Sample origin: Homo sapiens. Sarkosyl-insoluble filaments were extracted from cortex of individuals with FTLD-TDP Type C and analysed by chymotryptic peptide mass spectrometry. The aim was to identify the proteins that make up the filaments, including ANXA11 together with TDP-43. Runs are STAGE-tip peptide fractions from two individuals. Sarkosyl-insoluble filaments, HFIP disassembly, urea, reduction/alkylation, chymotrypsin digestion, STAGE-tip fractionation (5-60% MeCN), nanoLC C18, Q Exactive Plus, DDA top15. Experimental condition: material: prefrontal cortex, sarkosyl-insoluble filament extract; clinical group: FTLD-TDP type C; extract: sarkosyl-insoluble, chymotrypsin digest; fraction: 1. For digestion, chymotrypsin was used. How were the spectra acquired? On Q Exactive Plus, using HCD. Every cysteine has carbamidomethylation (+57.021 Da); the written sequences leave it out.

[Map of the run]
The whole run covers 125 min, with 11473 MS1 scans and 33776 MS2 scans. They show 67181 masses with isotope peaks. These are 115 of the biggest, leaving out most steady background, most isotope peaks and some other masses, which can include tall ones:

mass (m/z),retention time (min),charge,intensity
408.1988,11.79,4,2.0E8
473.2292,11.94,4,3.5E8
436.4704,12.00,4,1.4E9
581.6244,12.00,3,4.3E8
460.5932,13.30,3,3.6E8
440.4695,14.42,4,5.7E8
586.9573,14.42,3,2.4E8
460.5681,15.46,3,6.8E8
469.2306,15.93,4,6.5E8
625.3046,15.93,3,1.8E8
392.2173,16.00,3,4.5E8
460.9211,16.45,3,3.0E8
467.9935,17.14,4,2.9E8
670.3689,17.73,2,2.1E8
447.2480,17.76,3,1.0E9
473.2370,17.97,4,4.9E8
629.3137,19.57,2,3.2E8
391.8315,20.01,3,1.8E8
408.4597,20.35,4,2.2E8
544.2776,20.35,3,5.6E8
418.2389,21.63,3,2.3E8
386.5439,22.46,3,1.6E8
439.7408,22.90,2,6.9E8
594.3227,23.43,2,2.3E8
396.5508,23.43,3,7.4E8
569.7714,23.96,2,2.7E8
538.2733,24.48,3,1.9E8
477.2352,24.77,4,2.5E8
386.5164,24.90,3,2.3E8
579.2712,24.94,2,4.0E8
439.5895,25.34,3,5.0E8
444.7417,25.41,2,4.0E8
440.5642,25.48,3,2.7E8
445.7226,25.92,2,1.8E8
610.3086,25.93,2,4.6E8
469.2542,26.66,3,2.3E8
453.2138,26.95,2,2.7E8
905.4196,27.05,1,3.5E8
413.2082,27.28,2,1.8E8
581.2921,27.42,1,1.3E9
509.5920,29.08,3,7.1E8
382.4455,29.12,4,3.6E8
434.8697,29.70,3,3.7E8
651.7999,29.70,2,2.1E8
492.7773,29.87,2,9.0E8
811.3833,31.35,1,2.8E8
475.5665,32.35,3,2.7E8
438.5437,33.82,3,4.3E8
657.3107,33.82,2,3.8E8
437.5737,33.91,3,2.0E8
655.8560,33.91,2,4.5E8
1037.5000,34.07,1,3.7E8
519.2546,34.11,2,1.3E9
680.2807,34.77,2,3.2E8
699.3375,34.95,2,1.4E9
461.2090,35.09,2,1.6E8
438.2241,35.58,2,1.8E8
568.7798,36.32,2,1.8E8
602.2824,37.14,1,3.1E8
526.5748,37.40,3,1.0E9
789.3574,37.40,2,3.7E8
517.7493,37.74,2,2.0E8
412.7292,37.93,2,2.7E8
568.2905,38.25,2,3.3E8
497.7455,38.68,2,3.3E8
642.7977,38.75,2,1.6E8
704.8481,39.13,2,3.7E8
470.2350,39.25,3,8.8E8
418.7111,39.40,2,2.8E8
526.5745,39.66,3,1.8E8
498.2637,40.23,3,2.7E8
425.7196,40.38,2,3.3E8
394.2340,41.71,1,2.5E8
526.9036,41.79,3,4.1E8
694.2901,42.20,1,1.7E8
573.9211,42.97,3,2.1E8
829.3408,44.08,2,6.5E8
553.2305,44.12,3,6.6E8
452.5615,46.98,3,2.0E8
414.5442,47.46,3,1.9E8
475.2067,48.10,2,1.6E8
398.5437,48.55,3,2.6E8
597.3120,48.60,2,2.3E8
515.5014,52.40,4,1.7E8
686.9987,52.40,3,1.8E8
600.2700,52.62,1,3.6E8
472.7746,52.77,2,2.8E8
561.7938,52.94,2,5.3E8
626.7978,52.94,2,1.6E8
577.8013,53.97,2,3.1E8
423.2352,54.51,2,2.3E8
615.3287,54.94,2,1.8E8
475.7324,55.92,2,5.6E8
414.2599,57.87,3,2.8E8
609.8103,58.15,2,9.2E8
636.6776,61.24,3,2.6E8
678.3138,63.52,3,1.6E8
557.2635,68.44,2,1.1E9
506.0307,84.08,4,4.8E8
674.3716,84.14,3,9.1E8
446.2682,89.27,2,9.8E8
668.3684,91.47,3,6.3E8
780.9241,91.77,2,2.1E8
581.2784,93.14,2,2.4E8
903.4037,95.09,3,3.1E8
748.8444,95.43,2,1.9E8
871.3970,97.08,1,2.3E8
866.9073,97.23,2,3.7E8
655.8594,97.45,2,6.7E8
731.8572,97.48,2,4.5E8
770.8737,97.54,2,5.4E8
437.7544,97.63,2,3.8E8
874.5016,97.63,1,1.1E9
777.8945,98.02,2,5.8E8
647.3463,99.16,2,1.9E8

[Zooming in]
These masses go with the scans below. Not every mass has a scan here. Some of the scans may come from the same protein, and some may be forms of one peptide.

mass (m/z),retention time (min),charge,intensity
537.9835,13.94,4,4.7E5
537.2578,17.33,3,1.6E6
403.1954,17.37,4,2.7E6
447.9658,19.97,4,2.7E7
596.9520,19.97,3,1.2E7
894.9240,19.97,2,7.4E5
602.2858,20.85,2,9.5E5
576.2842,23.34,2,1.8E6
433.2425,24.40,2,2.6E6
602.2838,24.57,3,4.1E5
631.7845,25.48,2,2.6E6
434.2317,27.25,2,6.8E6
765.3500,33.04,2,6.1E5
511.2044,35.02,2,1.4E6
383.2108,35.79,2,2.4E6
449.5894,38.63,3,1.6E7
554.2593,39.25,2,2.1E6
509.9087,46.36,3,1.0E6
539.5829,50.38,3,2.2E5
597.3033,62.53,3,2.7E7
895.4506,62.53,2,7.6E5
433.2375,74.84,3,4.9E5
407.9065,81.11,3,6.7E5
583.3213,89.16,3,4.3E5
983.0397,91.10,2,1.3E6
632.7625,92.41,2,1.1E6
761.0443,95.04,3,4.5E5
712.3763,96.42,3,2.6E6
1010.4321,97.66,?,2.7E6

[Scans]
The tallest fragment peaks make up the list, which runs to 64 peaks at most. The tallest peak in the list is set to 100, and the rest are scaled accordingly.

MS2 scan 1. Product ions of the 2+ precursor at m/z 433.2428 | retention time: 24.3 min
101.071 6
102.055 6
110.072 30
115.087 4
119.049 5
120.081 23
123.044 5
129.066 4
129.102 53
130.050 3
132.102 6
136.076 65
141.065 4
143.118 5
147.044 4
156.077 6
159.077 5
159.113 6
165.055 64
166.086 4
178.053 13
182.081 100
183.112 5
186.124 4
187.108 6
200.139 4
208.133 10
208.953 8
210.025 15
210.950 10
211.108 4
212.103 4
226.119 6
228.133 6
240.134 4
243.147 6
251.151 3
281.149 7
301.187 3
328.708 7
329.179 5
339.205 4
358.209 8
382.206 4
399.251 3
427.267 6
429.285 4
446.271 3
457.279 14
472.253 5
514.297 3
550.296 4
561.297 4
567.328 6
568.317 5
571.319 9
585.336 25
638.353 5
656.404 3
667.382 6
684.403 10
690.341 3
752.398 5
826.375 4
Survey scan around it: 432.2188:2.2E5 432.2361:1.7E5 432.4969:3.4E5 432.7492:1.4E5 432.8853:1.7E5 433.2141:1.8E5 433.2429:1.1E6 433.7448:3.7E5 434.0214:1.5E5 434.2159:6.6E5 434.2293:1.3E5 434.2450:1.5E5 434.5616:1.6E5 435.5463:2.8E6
Assignments: y1 = 182.081 | immonium Y = 136.076 | b6 = 585.336 | b7 = 684.403 | int. KASA = 358.209 | y2 = 281.149 | b2 = 228.133 | b7-NH3 = 667.382 | b4 = 427.267 | b6-H2O = 567.328 | b6-NH3 = 568.317 | y6 = 638.353 | y7 = 752.398 | int. ASAV = 329.179 | a2 = 200.139 | b3-NH3 = 339.205 | b2-NH3 = 211.108 | b5 = 514.297 | a7 = 656.404
First choice: LNKASAVY
Probability: 0.99
Protein: Lysophospholipase-like protein 1 (LYPLAL1, Q5VWZ2)

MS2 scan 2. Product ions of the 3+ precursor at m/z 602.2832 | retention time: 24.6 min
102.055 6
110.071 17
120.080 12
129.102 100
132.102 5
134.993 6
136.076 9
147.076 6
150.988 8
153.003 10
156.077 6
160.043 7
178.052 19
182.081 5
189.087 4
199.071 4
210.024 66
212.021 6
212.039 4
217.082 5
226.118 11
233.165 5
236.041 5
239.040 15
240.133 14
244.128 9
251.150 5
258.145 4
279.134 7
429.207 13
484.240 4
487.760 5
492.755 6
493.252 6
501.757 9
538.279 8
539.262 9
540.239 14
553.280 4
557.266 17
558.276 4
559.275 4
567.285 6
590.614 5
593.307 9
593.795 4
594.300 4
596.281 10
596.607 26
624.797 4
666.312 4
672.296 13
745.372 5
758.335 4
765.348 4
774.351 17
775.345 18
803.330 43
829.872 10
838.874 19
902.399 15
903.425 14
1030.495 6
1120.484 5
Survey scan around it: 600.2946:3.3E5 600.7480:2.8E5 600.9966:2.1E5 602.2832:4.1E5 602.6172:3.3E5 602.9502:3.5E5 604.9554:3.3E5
Assignments: y6 = 803.330 | prec-NH3^3 = 596.607 | y14^2 = 838.874 | b7 = 775.345 | immonium H = 110.071 | y4 = 557.266 | y13^2 = 774.351 | y7 = 902.399 | b2-H2O = 240.133 | y4-NH3 = 540.239 | b8 = 903.425 | y3 = 429.207 | y5 = 672.296 | prec-H2O^3 = 596.281 | y14-H2O^2 = 829.872 | int. DK = 244.128 | b9^2 = 501.757 | y4-H2O = 539.262 | y4^2 = 279.134 | immonium E = 102.055 | b9-H2O^2 isotope = 493.252 | y8 = 1030.495 | b9-H2O^2 = 492.755 | b10^2 = 567.285 | int. ES = 217.082 | int. ES-CO = 189.087 | b11^2 = 624.797 | y11^2 = 666.312 | y13-H2O^2 = 765.348 | int. ES-H2O = 199.071 | b2 = 258.145 | b10-H2O^2 = 558.276
First choice: KESESVDKVMDQKEH[Oxidation]
Probability: 0.99
Protein: Heterogeneous nuclear ribonucleoprotein D0 (HNRNPD, Q14103)

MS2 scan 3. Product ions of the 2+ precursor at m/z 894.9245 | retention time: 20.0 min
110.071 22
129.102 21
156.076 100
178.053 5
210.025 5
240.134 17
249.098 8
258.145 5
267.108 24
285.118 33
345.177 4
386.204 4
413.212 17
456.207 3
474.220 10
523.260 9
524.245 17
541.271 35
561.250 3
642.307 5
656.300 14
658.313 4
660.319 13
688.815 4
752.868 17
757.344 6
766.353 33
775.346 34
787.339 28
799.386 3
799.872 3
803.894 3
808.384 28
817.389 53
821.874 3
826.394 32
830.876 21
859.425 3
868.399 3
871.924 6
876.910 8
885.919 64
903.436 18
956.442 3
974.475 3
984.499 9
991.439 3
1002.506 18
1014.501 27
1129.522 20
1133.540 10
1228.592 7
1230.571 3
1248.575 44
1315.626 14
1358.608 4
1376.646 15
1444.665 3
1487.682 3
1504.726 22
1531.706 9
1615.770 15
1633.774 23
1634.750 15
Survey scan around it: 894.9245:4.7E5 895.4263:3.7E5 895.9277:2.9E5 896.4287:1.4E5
Compared with scan 2, this peptide measures about 15.99 Da lighter. Shared peaks include that scan's b2, b7 and b8. Shifted by that mass: that scan's y3 to 413.212, y4 to 541.271, y5 to 656.300, y6 to 787.339, y8 to 1014.501.
Assignments: y1 = 156.076 | prec-H2O^2 = 885.919 | b14^2 = 817.389 | b11 = 1248.575 | y4 = 541.271 | b7 = 775.346 | y13^2 = 766.353 | y2 = 285.118 | b14-H2O^2 = 808.384 | y6 = 787.339 | y8 = 1014.501 | y2-H2O = 267.108 | b14 = 1633.774 | immonium H = 110.071 | b13 = 1504.726 | y14^2 = 830.876 | y9 = 1129.522 | b9 = 1002.506 | b8 = 903.436 | b13^2 = 752.868 | y3 = 413.212 | y4-NH3 = 524.245 | b2-H2O = 240.134 | b14-H2O = 1615.770 | b12 = 1376.646 | y5 = 656.300 | y11 = 1315.626 | b6 = 660.319 | b4 = 474.220 | b10 = 1133.540 | y4-H2O = 523.260 | b9-H2O = 984.499 | y13 = 1531.706 | y10 = 1228.592 | b7-H2O = 757.344 | b2 = 258.145 | b6-H2O = 642.307 | b3 = 345.177 | int. QKE = 386.204 | b12-H2O = 1358.608 | y11^2 = 658.313 | b12^2 = 688.815 | y7-H2O = 868.399 | y14-H2O^2 = 821.874 | b11-H2O = 1230.571 | b4-H2O = 456.207 | b5 = 561.250 | y12 = 1444.665
First choice: KESESVDKVMDQKEH
Probability: 0.99
Protein: Heterogeneous nuclear ribonucleoprotein D0 (HNRNPD, Q14103)

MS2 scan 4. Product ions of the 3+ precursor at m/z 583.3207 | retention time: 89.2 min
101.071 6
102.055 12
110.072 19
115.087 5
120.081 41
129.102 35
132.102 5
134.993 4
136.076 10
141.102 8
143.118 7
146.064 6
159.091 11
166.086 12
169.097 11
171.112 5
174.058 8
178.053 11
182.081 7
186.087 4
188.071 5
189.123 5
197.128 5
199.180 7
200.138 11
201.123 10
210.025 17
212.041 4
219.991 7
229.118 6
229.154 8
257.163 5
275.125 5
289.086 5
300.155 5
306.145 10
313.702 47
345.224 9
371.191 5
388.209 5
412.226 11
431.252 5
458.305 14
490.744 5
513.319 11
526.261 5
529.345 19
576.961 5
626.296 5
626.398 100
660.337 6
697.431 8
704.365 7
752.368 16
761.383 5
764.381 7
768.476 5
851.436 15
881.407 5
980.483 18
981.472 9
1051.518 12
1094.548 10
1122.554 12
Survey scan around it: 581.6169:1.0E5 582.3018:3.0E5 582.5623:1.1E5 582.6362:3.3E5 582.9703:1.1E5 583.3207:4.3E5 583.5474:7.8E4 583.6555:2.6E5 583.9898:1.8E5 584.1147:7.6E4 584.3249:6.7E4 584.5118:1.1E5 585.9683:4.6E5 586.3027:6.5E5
Assignments: y6 = 626.398 | y6^2 = 313.702 | immonium F = 120.081 | y5 = 529.345 | b8 = 980.483 | b6 = 752.368 | b7 = 851.436 | y4 = 458.305 | b10 = 1122.554 | b9 = 1051.518 | immonium E = 102.055 | int. AP = 169.097 | int. VE-CO = 201.123 | y3 = 345.224 | int. AP-CO = 141.102 | y7 = 697.431 | int. AV-CO = 143.118 | int. VE = 229.118 | int. AV = 171.112 | b9^2 = 526.261 | y8 = 768.476 | y1 = 132.102 | b8^2 = 490.744 | int. AVE = 300.155 | int. AVEA = 371.191
First choice: FFRETAVEAAPALGRL
Probability: 0.99
Protein: Semaphorin-3B (SEMA3B, Q13214)

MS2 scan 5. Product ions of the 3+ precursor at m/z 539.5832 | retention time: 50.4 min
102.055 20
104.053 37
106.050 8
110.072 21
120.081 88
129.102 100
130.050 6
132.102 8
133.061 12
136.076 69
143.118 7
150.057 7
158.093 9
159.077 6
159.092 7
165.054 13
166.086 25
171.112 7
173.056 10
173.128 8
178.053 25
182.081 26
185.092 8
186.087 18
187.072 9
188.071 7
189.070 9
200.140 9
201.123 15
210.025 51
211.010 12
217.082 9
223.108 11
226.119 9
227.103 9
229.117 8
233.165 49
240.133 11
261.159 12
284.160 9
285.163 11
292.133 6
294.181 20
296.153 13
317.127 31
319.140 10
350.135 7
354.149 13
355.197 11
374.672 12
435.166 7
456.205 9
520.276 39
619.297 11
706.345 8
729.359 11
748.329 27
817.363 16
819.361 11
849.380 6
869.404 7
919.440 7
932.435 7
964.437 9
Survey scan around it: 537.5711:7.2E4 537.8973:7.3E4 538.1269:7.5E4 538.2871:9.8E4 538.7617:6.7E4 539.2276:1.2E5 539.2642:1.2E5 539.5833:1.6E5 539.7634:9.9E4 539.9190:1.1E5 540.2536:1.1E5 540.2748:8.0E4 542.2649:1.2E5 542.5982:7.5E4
Assignments: immonium F = 120.081 | immonium Y = 136.076 | y4 = 520.276 | y1 = 166.086 | immonium H = 110.072 | y2 = 294.181 | immonium E = 102.055 | b7^2 = 374.672 | int. PEK = 355.197 | b6 = 619.297 | b8^2 = 456.205 | b9-H2O = 964.437 | y6 = 706.345 | y7 = 869.404 | int. YAD = 350.135
First choice: SHHSGLEYADPEKF
Probability: 0.90
Protein: Caveolin-2 (CAV2, P51636)

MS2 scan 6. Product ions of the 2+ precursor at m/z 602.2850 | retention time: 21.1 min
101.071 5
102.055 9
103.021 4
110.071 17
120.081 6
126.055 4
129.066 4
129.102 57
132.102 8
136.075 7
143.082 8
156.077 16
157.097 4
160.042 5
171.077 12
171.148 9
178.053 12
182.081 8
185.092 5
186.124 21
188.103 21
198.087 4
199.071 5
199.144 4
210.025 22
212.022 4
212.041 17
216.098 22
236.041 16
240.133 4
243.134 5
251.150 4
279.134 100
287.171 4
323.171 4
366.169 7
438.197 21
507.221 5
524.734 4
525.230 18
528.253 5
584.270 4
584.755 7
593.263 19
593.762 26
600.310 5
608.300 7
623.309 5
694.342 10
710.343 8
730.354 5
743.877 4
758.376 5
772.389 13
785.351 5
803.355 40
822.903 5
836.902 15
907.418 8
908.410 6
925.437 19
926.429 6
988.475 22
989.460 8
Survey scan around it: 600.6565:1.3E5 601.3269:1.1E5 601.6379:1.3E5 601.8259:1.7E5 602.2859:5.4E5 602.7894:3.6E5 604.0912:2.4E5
Assignments: y2 = 279.134 | y7 = 803.355 | y9 = 988.475 | b2 = 216.098 | a2 = 188.103 | int. PPQD = 438.197 | b9 = 925.437 | int. PPQDS = 525.230 | y1 = 182.081 | b9-H2O = 907.418 | y3 = 366.169 | immonium Y = 136.075 | b9-NH3 = 908.410 | b2-NH3 = 199.071 | immonium Q = 101.071 | y7-H2O = 785.351 | b2-H2O = 198.087 | int. PPQ = 323.171 | int. TGK = 287.171
First choice: NTGKPPQDSPY
Probability: 0.99
Protein: Phytanoyl-CoA hydroxylase-interacting protein-like (PHYHIPL, Q96FC7)

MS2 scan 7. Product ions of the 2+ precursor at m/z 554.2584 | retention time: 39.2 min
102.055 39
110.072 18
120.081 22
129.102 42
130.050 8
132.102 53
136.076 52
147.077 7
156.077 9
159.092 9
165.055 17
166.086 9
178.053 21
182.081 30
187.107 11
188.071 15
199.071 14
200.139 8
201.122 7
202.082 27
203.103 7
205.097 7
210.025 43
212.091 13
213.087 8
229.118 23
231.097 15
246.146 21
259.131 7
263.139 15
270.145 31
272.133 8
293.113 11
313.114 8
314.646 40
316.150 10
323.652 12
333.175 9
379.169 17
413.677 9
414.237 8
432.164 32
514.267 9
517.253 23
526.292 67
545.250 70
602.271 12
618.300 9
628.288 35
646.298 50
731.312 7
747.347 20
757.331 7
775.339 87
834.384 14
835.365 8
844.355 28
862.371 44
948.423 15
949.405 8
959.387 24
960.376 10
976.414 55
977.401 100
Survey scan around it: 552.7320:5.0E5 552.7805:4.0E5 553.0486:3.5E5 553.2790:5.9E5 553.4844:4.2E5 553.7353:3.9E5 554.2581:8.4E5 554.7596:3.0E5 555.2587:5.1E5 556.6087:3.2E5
Assignments: b6 = 775.339 | b4 = 545.250 | b8 = 976.414 | y1 = 132.102 | b5 = 646.298 | b7 = 862.371 | b5-H2O^2 = 314.646 | immonium E = 102.055 | b5-H2O = 628.288 | b3 = 432.164 | b7-H2O = 844.355 | int. SN = 202.082 | b8-NH3 = 959.387 | a4 = 517.253 | y2-NH3 = 229.118 | y2 = 246.146 | a6 = 747.347 | b6-H2O^2 = 379.169 | int. TE = 231.097 | a8 = 948.423 | b5^2 = 323.652 | y3-NH3 = 316.150 | a5 = 618.300 | y3 = 333.175 | b2 = 272.133 | int. TE-H2O = 213.087 | b6-H2O = 757.331 | int. TE-CO = 203.103
First choice: RDCLTESNL
Probability: 0.99
Protein: Protein-glutamine gamma-glutamyltransferase 2 (TGM2, P21980)

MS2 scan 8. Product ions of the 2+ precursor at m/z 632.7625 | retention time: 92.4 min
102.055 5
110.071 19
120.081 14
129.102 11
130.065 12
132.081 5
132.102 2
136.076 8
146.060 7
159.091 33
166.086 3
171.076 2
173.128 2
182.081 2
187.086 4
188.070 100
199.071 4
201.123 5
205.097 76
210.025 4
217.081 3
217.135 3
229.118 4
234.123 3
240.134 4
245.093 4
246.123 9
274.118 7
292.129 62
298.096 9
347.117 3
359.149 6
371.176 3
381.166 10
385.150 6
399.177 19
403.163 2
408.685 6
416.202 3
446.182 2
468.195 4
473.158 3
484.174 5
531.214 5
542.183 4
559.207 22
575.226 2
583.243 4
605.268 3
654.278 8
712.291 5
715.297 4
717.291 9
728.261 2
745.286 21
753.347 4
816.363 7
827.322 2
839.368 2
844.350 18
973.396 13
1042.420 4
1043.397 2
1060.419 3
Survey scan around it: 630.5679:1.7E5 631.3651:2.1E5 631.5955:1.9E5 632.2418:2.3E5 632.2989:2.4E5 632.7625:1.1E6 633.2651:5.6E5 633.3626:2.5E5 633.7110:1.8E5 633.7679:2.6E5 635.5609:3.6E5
Assignments: y1 = 205.097 | y2 = 292.129 | immonium W = 159.091 | b4 = 559.207 | b5 = 745.286 | immonium H = 110.071 | b3 = 399.177 | b6 = 844.350 | immonium F = 120.081 | b7 = 973.396 | b3-H2O = 381.166 | int. HC = 298.096 | a5 = 717.291 | a6 = 816.363 | y2-H2O = 274.118 | immonium E = 102.055 | a4 = 531.214 | int. HCW = 484.174 | int. VE-CO = 201.123 | b8-H2O = 1042.420 | y1-H2O = 187.086 | b4-NH3 = 542.183 | b2-NH3 = 245.093 | int. VE = 229.118 | int. HCWV = 583.243 | int. ES-H2O = 199.071 | int. CW = 347.117 | b8 = 1060.419 | int. ES = 217.081 | a2 = 234.123 | b8-NH3 = 1043.397 | b5-NH3 = 728.261 | y3-H2O = 403.163 | b6-NH3 = 827.322 | int. CWV = 446.182 | int. CWVE = 575.226
First choice: NFHCWVESW
Probability: 0.99
Protein: Protein-glutamine gamma-glutamyltransferase 2 (TGM2, P21980)

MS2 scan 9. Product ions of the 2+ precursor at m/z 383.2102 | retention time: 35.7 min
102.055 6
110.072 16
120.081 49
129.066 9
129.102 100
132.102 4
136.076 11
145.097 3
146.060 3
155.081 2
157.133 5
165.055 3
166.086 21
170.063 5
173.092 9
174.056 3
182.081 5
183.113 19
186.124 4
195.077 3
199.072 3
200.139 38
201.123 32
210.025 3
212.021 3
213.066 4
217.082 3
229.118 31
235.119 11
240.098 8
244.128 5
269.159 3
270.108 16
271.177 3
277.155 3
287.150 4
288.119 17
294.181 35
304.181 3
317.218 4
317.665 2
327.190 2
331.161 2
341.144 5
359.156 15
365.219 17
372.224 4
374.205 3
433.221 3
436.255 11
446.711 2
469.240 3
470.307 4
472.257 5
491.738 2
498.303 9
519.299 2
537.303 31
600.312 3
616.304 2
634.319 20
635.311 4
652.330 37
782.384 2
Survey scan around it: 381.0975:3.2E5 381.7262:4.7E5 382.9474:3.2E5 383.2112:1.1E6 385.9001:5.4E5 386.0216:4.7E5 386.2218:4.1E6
Assignments: immonium F = 120.081 | int. AK = 200.139 | y6 = 652.330 | y2 = 294.181 | a2 = 201.123 | y5 = 537.303 | b2 = 229.118 | y1 = 166.086 | y6-H2O = 634.319 | int. DTA = 288.119 | y3 = 365.219 | int. DTA-H2O = 270.108 | int. DTAA = 359.156 | y4 = 436.255 | int. TA = 173.092 | int. TAA = 244.128 | int. TAAK = 372.224 | y2-NH3 = 277.155 | int. DT-H2O = 199.072 | int. AAK = 271.177 | prec-H2O^2 = 374.205 | int. DT = 217.082 | int. TA-CO = 145.097 | y6-H2O^2 = 317.665 | int. TA-H2O = 155.081
First choice: IDTAAKF
Probability: 0.99
Protein: ATP synthase F(0) complex subunit C1, mitochondrial (ATP5MC1, P05496) (or a close relative)

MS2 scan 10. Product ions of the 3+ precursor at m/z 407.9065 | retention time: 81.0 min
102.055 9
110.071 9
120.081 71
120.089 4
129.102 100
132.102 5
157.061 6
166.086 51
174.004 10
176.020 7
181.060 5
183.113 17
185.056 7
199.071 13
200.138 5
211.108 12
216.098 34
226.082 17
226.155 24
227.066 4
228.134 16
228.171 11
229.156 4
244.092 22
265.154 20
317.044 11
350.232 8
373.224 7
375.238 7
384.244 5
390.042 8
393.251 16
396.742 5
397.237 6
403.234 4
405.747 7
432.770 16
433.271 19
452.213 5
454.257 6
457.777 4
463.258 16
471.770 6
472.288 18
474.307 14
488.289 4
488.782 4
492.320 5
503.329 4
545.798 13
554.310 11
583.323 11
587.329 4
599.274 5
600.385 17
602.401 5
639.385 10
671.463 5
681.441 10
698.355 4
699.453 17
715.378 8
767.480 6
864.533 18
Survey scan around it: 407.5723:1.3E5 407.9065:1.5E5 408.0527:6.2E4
Assignments: immonium F = 120.081 | y1 = 166.086 | y2 = 265.154 | y7^2 isotope = 433.271 | y7 = 864.533 | int. PKFV = 472.288 | int. PKFVKV = 699.453 | int. PKFVK = 600.385 | b2 = 228.134 | y3 = 393.251 | y7^2 = 432.770 | y4-H2O = 474.307 | y9-NH3^2 = 545.798 | b2-NH3 = 211.108 | y9^2 = 554.310 | y5 = 639.385 | immonium E = 102.055 | y3-H2O = 375.238 | int. PKF = 373.224 | y6 = 767.480 | a2 = 200.138 | y4 = 492.320 | y6^2 = 384.244 | int. KFVK = 503.329 | y8-H2O^2 = 488.289 | y8-NH3^2 = 488.782
First choice: LNEPKFVKVF as its M+1 isotope
Probability: 0.99
Protein: Semaphorin-3B (SEMA3B, Q13214)

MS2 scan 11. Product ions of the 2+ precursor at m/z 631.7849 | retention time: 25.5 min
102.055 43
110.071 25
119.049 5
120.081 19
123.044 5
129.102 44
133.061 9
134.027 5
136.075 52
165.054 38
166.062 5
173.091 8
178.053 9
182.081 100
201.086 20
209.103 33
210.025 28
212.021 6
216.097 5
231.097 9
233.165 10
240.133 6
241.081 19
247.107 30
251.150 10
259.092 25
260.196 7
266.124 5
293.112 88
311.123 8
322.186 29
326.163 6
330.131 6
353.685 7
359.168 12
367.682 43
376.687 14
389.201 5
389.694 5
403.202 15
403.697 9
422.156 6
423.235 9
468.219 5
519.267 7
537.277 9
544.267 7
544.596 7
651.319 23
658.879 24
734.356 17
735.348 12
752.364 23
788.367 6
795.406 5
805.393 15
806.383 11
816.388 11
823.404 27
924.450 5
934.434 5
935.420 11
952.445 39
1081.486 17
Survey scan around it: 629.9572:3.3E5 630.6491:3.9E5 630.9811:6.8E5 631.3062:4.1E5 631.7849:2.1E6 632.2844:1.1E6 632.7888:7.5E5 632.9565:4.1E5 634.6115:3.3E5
Assignments: y1 = 182.081 | y2-H2O = 293.112 | immonium Y = 136.075 | b7-H2O^2 = 367.682 | immonium E = 102.055 | b9 = 952.445 | b2 = 209.103 | b3 = 322.186 | b8 = 823.404 | immonium H = 110.071 | int. EE = 259.092 | b7 = 752.364 | b6 = 651.319 | int. AE = 201.086 | int. EE-H2O = 241.081 | b7-H2O = 734.356 | b10 = 1081.486 | b8-H2O = 805.393 | b8-H2O^2 = 403.202 | b7^2 = 376.687 | b8-NH3 = 806.383 | b9-NH3 = 935.420 | int. HI = 251.150 | b4 = 423.235 | b5 = 537.277 | int. EE-CO = 231.097 | int. TA = 173.091 | y2 = 311.123 | b5-H2O = 519.267 | y3-H2O = 422.156 | int. AEE = 330.131 | b6^2 = 326.163 | a8 = 795.406 | int. TN = 216.097 | b9-H2O = 934.434 | a9 = 924.450
First choice: AHITNNTAEEY
Probability: 0.99
Protein: Protein-glutamine gamma-glutamyltransferase 2 (TGM2, P21980)

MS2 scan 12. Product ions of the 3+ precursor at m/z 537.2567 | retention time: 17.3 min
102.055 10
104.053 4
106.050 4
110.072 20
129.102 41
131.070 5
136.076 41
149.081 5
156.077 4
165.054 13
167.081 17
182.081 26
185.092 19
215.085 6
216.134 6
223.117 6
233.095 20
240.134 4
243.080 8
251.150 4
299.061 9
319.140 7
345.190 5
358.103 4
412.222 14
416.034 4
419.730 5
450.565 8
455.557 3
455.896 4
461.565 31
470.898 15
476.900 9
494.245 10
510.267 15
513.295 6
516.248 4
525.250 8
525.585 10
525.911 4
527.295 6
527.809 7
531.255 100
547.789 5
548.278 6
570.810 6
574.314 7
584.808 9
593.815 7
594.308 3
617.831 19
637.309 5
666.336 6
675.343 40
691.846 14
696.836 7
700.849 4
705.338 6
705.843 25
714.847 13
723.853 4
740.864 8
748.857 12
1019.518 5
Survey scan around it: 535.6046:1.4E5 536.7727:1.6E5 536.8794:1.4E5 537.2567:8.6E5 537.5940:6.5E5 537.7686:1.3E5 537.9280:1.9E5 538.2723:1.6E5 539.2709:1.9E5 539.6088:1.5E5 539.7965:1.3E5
Assignments: prec-H2O^3 = 531.255 | immonium Y = 136.076 | y11^2 = 675.343 | y1 = 182.081 | b12-H2O^2 = 705.843 | a2 = 233.095 | immonium H = 110.072 | y10^2 = 617.831 | y8^2 = 510.267 | y10^3 = 412.222 | b12^2 = 714.847 | a1 = 102.055 | y12^3 = 494.245 | b2-H2O = 243.080 | y12^2 = 740.864 | y11^3 = 450.565 | y9^2 = 574.314 | y2 = 319.140 | y11-H2O^2 = 666.336 | int. SK = 216.134 | b11-H2O^2 = 637.309 | y8 = 1019.518 | y5^2 = 345.190 | immonium M = 104.053 | b3-H2O = 358.103
First choice: EMDSKSKDRITHY
Probability: 0.99
Protein: Phytanoyl-CoA hydroxylase-interacting protein-like (PHYHIPL, Q96FC7)

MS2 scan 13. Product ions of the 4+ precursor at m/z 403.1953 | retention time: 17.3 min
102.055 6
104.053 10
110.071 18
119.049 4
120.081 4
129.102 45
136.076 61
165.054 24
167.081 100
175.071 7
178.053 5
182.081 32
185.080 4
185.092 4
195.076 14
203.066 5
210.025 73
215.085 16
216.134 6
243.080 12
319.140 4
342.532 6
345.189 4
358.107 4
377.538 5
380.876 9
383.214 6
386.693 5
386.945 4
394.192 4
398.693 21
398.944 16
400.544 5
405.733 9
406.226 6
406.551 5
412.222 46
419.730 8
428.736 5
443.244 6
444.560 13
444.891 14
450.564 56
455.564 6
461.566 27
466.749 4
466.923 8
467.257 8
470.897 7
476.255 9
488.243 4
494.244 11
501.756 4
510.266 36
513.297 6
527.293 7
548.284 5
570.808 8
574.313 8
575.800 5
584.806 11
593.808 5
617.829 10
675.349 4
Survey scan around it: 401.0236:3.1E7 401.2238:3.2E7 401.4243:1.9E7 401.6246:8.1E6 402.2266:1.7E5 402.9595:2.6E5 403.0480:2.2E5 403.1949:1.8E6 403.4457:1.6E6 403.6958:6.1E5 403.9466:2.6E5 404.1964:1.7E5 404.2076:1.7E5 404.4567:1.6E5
The same neutral mass as scan 12, in a different charge state and at about the same time. The peaks in common include scan 12's y5^2, y8^2, y9^2, y10^2, y10^3, y11^2, y11^3 and y12^3.
Assignments: immonium Y = 136.076 | y11^3 = 450.564 | y10^3 = 412.222 | y8^2 = 510.266 | y1 = 182.081 | prec-H2O^4 = 398.693 | immonium H = 110.071 | prec-H2O^4 isotope = 398.944 | b2-H2O = 243.080 | y12^3 = 494.244 | y10^2 = 617.829 | immonium M = 104.053 | y9^2 = 574.313 | int. DS-CO = 175.071 | y9^3 = 383.214 | a1 = 102.055 | int. SK = 216.134 | int. DS = 203.066 | y8-NH3^2 = 501.756 | y11^2 = 675.349 | y6-NH3^2 = 394.192 | y5^2 = 345.189 | b3-H2O = 358.107 | y2 = 319.140 | y7^2 = 466.749
First choice: EMDSKSKDRITHY
Probability: 0.99
Protein: Phytanoyl-CoA hydroxylase-interacting protein-like (PHYHIPL, Q96FC7)

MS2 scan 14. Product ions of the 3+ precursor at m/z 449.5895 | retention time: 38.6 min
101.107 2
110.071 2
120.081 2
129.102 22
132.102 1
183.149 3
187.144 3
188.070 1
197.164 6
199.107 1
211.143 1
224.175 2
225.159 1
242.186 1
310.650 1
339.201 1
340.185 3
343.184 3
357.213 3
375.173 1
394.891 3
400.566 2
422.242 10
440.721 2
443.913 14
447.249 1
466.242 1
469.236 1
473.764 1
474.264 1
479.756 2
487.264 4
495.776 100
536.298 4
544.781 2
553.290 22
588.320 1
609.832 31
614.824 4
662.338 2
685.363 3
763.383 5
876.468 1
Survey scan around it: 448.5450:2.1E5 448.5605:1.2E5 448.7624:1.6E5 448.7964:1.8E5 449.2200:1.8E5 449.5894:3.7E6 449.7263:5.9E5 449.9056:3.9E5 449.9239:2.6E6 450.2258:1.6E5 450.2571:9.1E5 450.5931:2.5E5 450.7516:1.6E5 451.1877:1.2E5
Assignments: y9^2 = 495.776 | y11^2 = 609.832 | y10^2 = 553.290 | prec-NH3^3 = 443.913 | y7-NH3 = 763.383 | y9-NH3^2 = 487.264 | b3 = 357.213 | int. PI-CO = 183.149 | y6^2 = 340.185 | a1 = 101.107 | y6-NH3 = 662.338 | immonium F = 120.081 | b2-H2O = 224.175 | y10-NH3^2 = 544.781 | b2-NH3 = 225.159 | y4 = 466.242 | int. PI = 211.143 | b2 = 242.186 | b3-H2O = 339.201 | y8^2 = 447.249 | y8-NH3 = 876.468
First choice: KLDPITGRSRGF
Probability: 0.99
Protein: Heterogeneous nuclear ribonucleoprotein D0 (HNRNPD, Q14103)

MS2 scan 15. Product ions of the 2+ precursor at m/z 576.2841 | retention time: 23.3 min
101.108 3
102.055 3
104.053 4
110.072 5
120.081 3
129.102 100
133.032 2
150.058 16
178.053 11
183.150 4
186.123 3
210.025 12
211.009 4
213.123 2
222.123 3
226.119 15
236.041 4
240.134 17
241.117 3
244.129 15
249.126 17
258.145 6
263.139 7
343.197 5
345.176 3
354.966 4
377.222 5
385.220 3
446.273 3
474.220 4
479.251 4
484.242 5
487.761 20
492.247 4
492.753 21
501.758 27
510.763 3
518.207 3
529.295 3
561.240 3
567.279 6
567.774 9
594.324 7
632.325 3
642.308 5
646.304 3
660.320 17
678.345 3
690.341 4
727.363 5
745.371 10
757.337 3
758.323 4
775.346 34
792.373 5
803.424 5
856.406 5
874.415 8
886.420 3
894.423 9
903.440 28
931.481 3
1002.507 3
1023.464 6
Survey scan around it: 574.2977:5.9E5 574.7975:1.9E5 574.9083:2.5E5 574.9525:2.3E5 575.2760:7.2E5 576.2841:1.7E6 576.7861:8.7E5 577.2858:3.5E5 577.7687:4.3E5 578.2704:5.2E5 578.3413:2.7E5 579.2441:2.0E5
Compared with scan 3, this peptide measures about 637.28 Da lighter. The peaks in common include scan 3's b2, b3, b4, b6, b7, b8 and b9. Moved by the same mass: that scan's y6 to 150.058 (y1 here), y8 to 377.222 (y3 here), y9 to 492.247 (y4 here), y11 to 678.345 (y6 here), y13 to 894.423 (y8 here).
Assignments: b7 = 775.346 | b8 = 903.440 | b9^2 = 501.758 | b9-H2O^2 = 492.753 | y2 = 249.126 | b6 = 660.320 | b2-H2O = 240.134 | y1 = 150.058 | int. DK = 244.129 | prec-NH3^2 = 567.774 | y8 = 894.423 | y9 = 1023.464 | b2 = 258.145 | prec-H2O^2 = 567.279 | y3 = 377.222 | int. VDK = 343.197 | b6-H2O = 642.308 | b4 = 474.220 | y4 = 492.247 | b7-NH3 = 758.323 | immonium M = 104.053 | a6 = 632.325 | b2-NH3 = 241.117 | b9 = 1002.507 | immonium E = 102.055 | y6 = 678.345 | a1 = 101.108 | b3 = 345.176 | b7-H2O = 757.337 | b8-NH3 = 886.420
First choice: KESESVDKVM
Probability: 0.99
Protein: Heterogeneous nuclear ribonucleoprotein D0 (HNRNPD, Q14103)

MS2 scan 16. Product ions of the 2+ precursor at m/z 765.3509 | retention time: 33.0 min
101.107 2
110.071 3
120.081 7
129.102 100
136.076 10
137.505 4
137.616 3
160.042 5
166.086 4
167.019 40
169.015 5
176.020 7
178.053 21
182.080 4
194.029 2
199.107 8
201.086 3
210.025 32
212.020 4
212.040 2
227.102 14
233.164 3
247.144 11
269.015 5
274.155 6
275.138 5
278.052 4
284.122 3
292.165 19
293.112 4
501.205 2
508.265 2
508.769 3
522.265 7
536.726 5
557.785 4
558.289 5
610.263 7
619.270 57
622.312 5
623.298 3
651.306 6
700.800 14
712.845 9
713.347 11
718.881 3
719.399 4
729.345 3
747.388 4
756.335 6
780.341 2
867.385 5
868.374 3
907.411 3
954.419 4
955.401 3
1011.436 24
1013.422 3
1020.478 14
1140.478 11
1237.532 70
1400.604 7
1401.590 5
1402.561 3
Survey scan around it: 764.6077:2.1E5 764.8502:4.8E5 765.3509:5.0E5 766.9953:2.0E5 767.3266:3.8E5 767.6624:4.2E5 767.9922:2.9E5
Assignments: y11 = 1237.532 | y11^2 = 619.270 | y9 = 1011.436 | b2 = 292.165 | int. PE = 227.102 | y12^2 = 700.800 | y10 = 1140.478 | immonium Y = 136.076 | int. PE-CO = 199.107 | y12 = 1400.604 | immonium F = 120.081 | y11-H2O^2 = 610.263 | y4 = 522.265 | y5 = 651.306 | b2-H2O = 274.155 | prec-NH3^2 = 756.335 | y7 = 867.385 | b2-NH3 = 275.138 | y1 = 166.086 | y8 = 954.419 | int. PEG = 284.122 | int. EA = 201.086 | a1 = 101.107
First choice: KYPEGSSEEREAF as its M+1 isotope
Probability: 0.99
Protein: Protein-glutamine gamma-glutamyltransferase 2 (TGM2, P21980)

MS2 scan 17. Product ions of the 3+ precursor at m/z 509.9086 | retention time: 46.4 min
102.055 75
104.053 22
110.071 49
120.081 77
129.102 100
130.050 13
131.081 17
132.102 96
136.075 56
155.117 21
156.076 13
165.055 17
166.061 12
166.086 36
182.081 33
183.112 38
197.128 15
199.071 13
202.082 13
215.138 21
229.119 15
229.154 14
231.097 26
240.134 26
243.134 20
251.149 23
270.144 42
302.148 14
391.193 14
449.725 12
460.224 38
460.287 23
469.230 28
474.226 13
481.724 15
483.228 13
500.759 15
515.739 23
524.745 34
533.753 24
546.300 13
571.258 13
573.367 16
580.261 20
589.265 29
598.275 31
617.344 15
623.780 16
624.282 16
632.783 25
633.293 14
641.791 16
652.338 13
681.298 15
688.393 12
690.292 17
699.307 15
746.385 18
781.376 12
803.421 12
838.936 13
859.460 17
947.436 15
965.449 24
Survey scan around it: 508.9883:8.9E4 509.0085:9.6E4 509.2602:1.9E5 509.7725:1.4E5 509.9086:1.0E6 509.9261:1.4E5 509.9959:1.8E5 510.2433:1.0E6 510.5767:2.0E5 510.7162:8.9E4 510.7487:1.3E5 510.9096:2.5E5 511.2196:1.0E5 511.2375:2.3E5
Compared with scan 7, this peptide measures about 420.20 Da heavier. Recurring here: scan 7's y1. Moved by the same mass, divided by the ion's charge: that scan's b4 to 965.449 (b7 here), b5^2 to 533.753 (b8^2 here).
Assignments: y1 = 132.102 | a1 = 102.055 | immonium Y = 136.075 | b8-H2O^2 = 524.745 | b9^2 = 598.275 | b9-H2O^2 = 589.265 | b2-H2O = 240.134 | b10-H2O^2 = 632.783 | b7 = 965.449 | b8^2 = 533.753 | b11-NH3^2 = 690.292 | b10^2 = 641.791 | y2-NH3 = 229.119 | b7-H2O = 947.436 | b7^2 = 483.228 | b7-H2O^2 = 474.226
First choice: EKYRDCLTESNL
Probability: 0.90
Protein: Protein-glutamine gamma-glutamyltransferase 2 (TGM2, P21980)

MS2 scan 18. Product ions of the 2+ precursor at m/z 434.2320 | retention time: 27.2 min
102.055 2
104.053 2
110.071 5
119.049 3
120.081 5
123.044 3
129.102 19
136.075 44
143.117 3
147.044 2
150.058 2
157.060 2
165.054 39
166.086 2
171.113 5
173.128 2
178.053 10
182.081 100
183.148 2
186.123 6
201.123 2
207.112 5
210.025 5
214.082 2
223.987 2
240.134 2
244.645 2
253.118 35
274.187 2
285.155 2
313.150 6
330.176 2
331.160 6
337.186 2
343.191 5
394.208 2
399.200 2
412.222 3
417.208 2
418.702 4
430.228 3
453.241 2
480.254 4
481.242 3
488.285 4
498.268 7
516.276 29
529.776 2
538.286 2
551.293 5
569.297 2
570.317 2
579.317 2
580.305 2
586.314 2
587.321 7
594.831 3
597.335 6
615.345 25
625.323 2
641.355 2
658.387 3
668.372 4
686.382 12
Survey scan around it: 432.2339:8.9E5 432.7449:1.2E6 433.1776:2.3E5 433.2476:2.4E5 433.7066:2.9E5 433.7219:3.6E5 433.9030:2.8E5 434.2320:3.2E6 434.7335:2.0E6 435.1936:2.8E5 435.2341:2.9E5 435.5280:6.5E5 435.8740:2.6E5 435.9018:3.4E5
Assignments: y1 = 182.081 | immonium Y = 136.075 | y2 = 253.118 | b6 = 516.276 | b7 = 615.345 | b8 = 686.382 | b6-H2O = 498.268 | b2 = 186.123 | b4-NH3 = 313.150 | int. GSSV = 331.160 | b7-H2O = 597.335 | int. VA = 171.113 | b8-H2O = 668.372 | a6 = 488.285 | a8 = 658.387 | int. VA-CO = 143.117 | y6 = 625.323 | b4 = 330.176 | b5 = 417.208 | y5 = 538.286 | b5-H2O = 399.200
First choice: GKGSSVVAY
Probability: 0.98
Protein: Isoform 1 of Four and a half LIM domains protein 1 (FHL1, Q13642-1) (or a close relative)

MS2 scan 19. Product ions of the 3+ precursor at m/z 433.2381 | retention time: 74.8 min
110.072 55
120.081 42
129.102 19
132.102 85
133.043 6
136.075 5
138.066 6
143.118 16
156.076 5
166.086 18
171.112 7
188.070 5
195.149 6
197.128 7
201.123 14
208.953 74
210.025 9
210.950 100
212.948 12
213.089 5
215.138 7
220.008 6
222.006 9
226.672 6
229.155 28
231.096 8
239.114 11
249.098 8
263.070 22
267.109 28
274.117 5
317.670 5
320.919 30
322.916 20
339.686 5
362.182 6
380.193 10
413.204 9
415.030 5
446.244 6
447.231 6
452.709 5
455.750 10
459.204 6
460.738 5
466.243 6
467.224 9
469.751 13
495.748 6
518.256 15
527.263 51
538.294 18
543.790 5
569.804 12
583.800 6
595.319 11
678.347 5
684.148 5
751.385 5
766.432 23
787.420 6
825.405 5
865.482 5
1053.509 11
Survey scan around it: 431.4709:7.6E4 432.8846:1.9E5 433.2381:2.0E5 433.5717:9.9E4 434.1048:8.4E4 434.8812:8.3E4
Assignments: y1 = 132.102 | immonium H = 110.072 | b9^2 = 527.263 | b2 = 267.109 | b9-H2O^2 = 518.256 | b8^2 = 469.751 | a2 = 239.114 | b9 = 1053.509 | b5 = 595.319 | b3 = 380.193 | b7^2 = 413.204 | b4 = 467.224 | b2-H2O = 249.098 | b3-H2O = 362.182 | int. TELD = 459.204 | b10^2 = 583.800 | b6-H2O^2 = 339.686 | b7 = 825.405 | b8-H2O^2 = 460.738 | b6-H2O = 678.347
First choice: HELSKTELDIL
Probability: 0.99
Protein: Lysophospholipase-like protein 1 (LYPLAL1, Q5VWZ2)

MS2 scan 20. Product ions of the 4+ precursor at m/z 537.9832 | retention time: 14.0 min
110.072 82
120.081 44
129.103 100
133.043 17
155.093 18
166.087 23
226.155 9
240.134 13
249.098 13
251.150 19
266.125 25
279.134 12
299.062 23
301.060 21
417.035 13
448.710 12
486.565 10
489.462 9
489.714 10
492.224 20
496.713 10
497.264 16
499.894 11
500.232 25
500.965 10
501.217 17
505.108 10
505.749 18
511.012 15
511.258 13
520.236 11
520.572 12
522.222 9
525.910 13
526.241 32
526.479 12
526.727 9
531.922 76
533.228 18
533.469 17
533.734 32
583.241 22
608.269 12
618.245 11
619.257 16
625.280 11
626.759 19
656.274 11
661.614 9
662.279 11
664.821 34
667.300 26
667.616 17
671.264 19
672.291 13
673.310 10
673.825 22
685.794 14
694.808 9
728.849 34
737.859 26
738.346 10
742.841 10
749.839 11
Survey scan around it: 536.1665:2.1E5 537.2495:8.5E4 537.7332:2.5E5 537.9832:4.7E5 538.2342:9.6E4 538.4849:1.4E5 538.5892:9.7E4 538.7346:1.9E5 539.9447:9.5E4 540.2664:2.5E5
Assignments: immonium F = 120.081 | y1 = 166.087 | b9^2 = 583.241 | y8^2 = 492.224 | y5 = 671.264 | b10^2 = 626.759 | prec-H2O^4 = 533.228 | prec-NH3^4 = 533.469 | a1 = 133.043 | y7^2 = 448.710 | b15^3 = 608.269 | b10-NH3^2 = 618.245 | y15^3 = 625.280 | y12^2 = 742.841 | b16^3 = 661.614
First choice: CNKCTTREDSPKCKGCF as its M+1 isotope
Probability: 0.90
Protein: Isoform 1 of Four and a half LIM domains protein 1 (FHL1, Q13642-1) (or a close relative)

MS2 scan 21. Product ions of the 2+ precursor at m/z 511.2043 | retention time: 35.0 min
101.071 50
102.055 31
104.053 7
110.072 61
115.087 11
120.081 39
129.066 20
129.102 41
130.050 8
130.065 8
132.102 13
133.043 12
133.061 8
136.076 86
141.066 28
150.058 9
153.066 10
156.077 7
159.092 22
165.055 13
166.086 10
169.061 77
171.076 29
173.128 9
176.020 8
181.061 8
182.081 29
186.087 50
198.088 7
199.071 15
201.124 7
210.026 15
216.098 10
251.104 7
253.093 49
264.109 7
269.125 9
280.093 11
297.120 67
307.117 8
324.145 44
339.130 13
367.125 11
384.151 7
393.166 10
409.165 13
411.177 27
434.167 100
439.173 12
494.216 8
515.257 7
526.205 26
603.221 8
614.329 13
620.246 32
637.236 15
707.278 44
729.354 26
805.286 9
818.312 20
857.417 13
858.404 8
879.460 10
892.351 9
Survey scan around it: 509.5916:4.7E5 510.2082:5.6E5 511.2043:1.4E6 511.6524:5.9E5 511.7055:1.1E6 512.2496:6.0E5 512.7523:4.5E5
Assignments: y3 = 434.167 | immonium Y = 136.076 | b2-H2O = 169.061 | b3-H2O = 297.120 | immonium H = 110.072 | immonium Q = 101.071 | int. GQ = 186.087 | int. HD = 253.093 | int. WH = 324.145 | y5 = 707.278 | y4 = 620.246 | a1 = 102.055 | y1 = 182.081 | int. SWH = 411.177 | int. SWHD = 526.205 | immonium W = 159.092 | y6-NH3 = 818.312 | y6-H2O^2 = 409.165 | int. WHD = 439.173 | int. QS = 216.098 | int. SWH-H2O = 393.166 | y7 = 892.351 | b4-H2O = 384.151 | int. QS-H2O = 198.088
First choice: EGQSWHDY
Probability: 0.98
Protein: Isoform 1 of Four and a half LIM domains protein 1 (FHL1, Q13642-1) (or a close relative)

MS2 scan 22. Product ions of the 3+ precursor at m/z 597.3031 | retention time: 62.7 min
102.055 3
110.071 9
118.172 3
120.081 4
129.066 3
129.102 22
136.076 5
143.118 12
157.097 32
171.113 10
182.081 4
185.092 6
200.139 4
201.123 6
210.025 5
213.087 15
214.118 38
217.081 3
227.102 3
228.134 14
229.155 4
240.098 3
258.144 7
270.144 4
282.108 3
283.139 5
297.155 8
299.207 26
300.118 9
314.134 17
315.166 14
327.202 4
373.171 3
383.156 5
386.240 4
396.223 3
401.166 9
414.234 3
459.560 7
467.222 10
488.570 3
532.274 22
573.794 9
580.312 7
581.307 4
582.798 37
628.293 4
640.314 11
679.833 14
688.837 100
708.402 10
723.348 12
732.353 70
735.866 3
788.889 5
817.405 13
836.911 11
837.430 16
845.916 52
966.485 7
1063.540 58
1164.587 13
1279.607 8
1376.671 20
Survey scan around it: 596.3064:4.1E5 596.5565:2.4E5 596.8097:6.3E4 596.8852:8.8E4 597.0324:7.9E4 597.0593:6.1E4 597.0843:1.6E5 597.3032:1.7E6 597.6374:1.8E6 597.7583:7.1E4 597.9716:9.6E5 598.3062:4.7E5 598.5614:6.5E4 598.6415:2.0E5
Assignments: y11^2 = 688.837 | y12^2 = 732.353 | y8 = 1063.540 | y15^2 = 845.916 | b3 = 214.118 | y9^2 = 582.798 | b2 = 157.097 | a4 = 299.207 | y8^2 = 532.274 | a2 = 129.102 | y11 = 1376.671 | int. PDT = 314.134 | int. PD = 213.087 | int. GGLS = 315.166 | y11-H2O^2 = 679.833 | int. GGL = 228.134 | y14^2 = 817.405 | y9 = 1164.587 | y12-H2O^2 = 723.348 | int. GL-CO = 143.118 | y15-H2O^2 = 836.911 | y10^2 = 640.314 | y3 = 467.222 | int. GL = 171.113 | y5 = 708.402 | int. SPD = 300.118 | y9-H2O^2 = 573.794 | int. SPDT = 401.166 | y10 = 1279.607 | y4 = 580.312 | int. EK = 258.144 | y7 = 966.485 | int. LS = 201.123 | int. SP = 185.092 | immonium Y = 136.076 | y13^2 = 788.889 | y1 = 182.081 | a5 = 386.240 | b4 = 327.202 | immonium E = 102.055 | int. SPD-H2O = 282.108 | b5-H2O = 396.223 | int. PE = 227.102 | b5 = 414.234 | int. DT = 217.081
First choice: VGGLSPDTPEEKIREY
Probability: 0.99
Protein: Heterogeneous nuclear ribonucleoprotein D0 (HNRNPD, Q14103)

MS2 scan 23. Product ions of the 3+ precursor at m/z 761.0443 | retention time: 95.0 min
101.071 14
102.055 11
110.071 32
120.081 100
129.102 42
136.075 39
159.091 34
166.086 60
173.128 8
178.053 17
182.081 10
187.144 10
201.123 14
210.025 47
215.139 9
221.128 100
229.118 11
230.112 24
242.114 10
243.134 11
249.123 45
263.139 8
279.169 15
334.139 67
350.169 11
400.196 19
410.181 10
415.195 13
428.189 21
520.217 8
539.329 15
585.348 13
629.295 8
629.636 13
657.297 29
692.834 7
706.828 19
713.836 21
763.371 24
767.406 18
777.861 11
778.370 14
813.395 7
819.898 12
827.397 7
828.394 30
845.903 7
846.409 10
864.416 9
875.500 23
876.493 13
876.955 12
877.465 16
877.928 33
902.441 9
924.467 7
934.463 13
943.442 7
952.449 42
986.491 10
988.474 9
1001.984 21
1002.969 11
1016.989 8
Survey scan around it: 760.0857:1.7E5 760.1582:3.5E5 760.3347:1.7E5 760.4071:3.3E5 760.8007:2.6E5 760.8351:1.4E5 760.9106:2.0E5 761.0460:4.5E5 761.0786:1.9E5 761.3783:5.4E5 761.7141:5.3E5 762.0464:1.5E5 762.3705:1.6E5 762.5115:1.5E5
Assignments: immonium F = 120.081 | a2 = 221.128 | y1 = 166.086 | b2 = 249.123 | b18^2 = 952.449 | immonium Y = 136.075 | immonium H = 110.071 | b19^2 = 1001.984 | y2 = 279.169 | immonium Q = 101.071 | b3 = 350.169 | y16^2 isotope = 846.409 | b9-H2O = 986.491 | y17^2 = 902.441 | y19^2 = 1016.989 | y16^2 = 845.903 | b18-H2O^2 = 943.442 | b16^2 = 813.395
First choice: TFTQIAADRVAAADGHYDVLF
Probability: 0.90
Protein: Semaphorin-3B (SEMA3B, Q13214)

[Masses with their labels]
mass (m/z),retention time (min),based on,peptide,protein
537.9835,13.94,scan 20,CNKCTTREDSPKCKGCF as its M+1 isotope,FHL1 (or a close relative)
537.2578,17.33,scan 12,EMDSKSKDRITHY,PHYHIPL
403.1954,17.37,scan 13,EMDSKSKDRITHY,PHYHIPL
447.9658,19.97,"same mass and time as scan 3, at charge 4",KESESVDKVMDQKEH,HNRNPD
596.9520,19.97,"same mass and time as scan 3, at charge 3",KESESVDKVMDQKEH,HNRNPD
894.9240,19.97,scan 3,KESESVDKVMDQKEH,HNRNPD
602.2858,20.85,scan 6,NTGKPPQDSPY,PHYHIPL
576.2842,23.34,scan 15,KESESVDKVM,HNRNPD
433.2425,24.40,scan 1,LNKASAVY,LYPLAL1
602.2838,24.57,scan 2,KESESVDKVMDQKEH[Oxidation],HNRNPD
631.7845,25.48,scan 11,AHITNNTAEEY,TGM2
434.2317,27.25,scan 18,GKGSSVVAY,FHL1 (or a close relative)
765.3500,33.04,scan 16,KYPEGSSEEREAF as its M+1 isotope,TGM2
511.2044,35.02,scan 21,EGQSWHDY,FHL1 (or a close relative)
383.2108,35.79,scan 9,IDTAAKF,ATP5MC1 (or a close relative)
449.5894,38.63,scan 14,KLDPITGRSRGF,HNRNPD
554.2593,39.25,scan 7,RDCLTESNL,TGM2
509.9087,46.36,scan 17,EKYRDCLTESNL,TGM2
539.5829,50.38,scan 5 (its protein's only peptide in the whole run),SHHSGLEYADPEKF,CAV2 (rests on one peptide)
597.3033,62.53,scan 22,VGGLSPDTPEEKIREY,HNRNPD
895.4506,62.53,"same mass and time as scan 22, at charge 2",VGGLSPDTPEEKIREY,HNRNPD
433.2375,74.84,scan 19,HELSKTELDIL,LYPLAL1
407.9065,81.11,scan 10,LNEPKFVKVF as its M+1 isotope,SEMA3B
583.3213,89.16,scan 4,FFRETAVEAAPALGRL,SEMA3B
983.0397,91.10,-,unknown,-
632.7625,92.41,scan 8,NFHCWVESW,TGM2
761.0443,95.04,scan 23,TFTQIAADRVAAADGHYDVLF,SEMA3B
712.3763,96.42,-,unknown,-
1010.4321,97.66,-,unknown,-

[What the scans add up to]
- Scans 1 and 19: 2 peptides of Lysophospholipase-like protein 1 (LYPLAL1, Q5VWZ2). These scans cover residues 151-158 and 211-221 of its 237 residues.
- Scans 2, 3, 14, 15 and 22: 4 peptides of Heterogeneous nuclear ribonucleoprotein D0 (HNRNPD, Q14103). These scans cover residues 129-140, 146-160 and 186-201 of its 355 residues.
- Scans 4, 10 and 23: 3 peptides of Semaphorin-3B (SEMA3B, Q13214). These scans cover residues 220-229, 245-260 and 429-449 of its 749 residues.
- Scans 6, 12 and 13: 2 peptides of Phytanoyl-CoA hydroxylase-interacting protein-like (PHYHIPL, Q96FC7). These scans cover residues 71-83 and 237-247 of its 376 residues.
- Scans 7, 8, 11, 16 and 17: 5 peptides of Protein-glutamine gamma-glutamyltransferase 2 (TGM2, P21980). These scans cover residues 333-341, 444-456, 493-503 and 549-560 of its 687 residues.
- Scans 18, 20 and 21: 3 peptides of Isoform 1 of Four and a half LIM domains protein 1 (FHL1, Q13642-1). These scans cover residues 89-105 and 232-248 of its 280 residues. Each could also come from a close relative.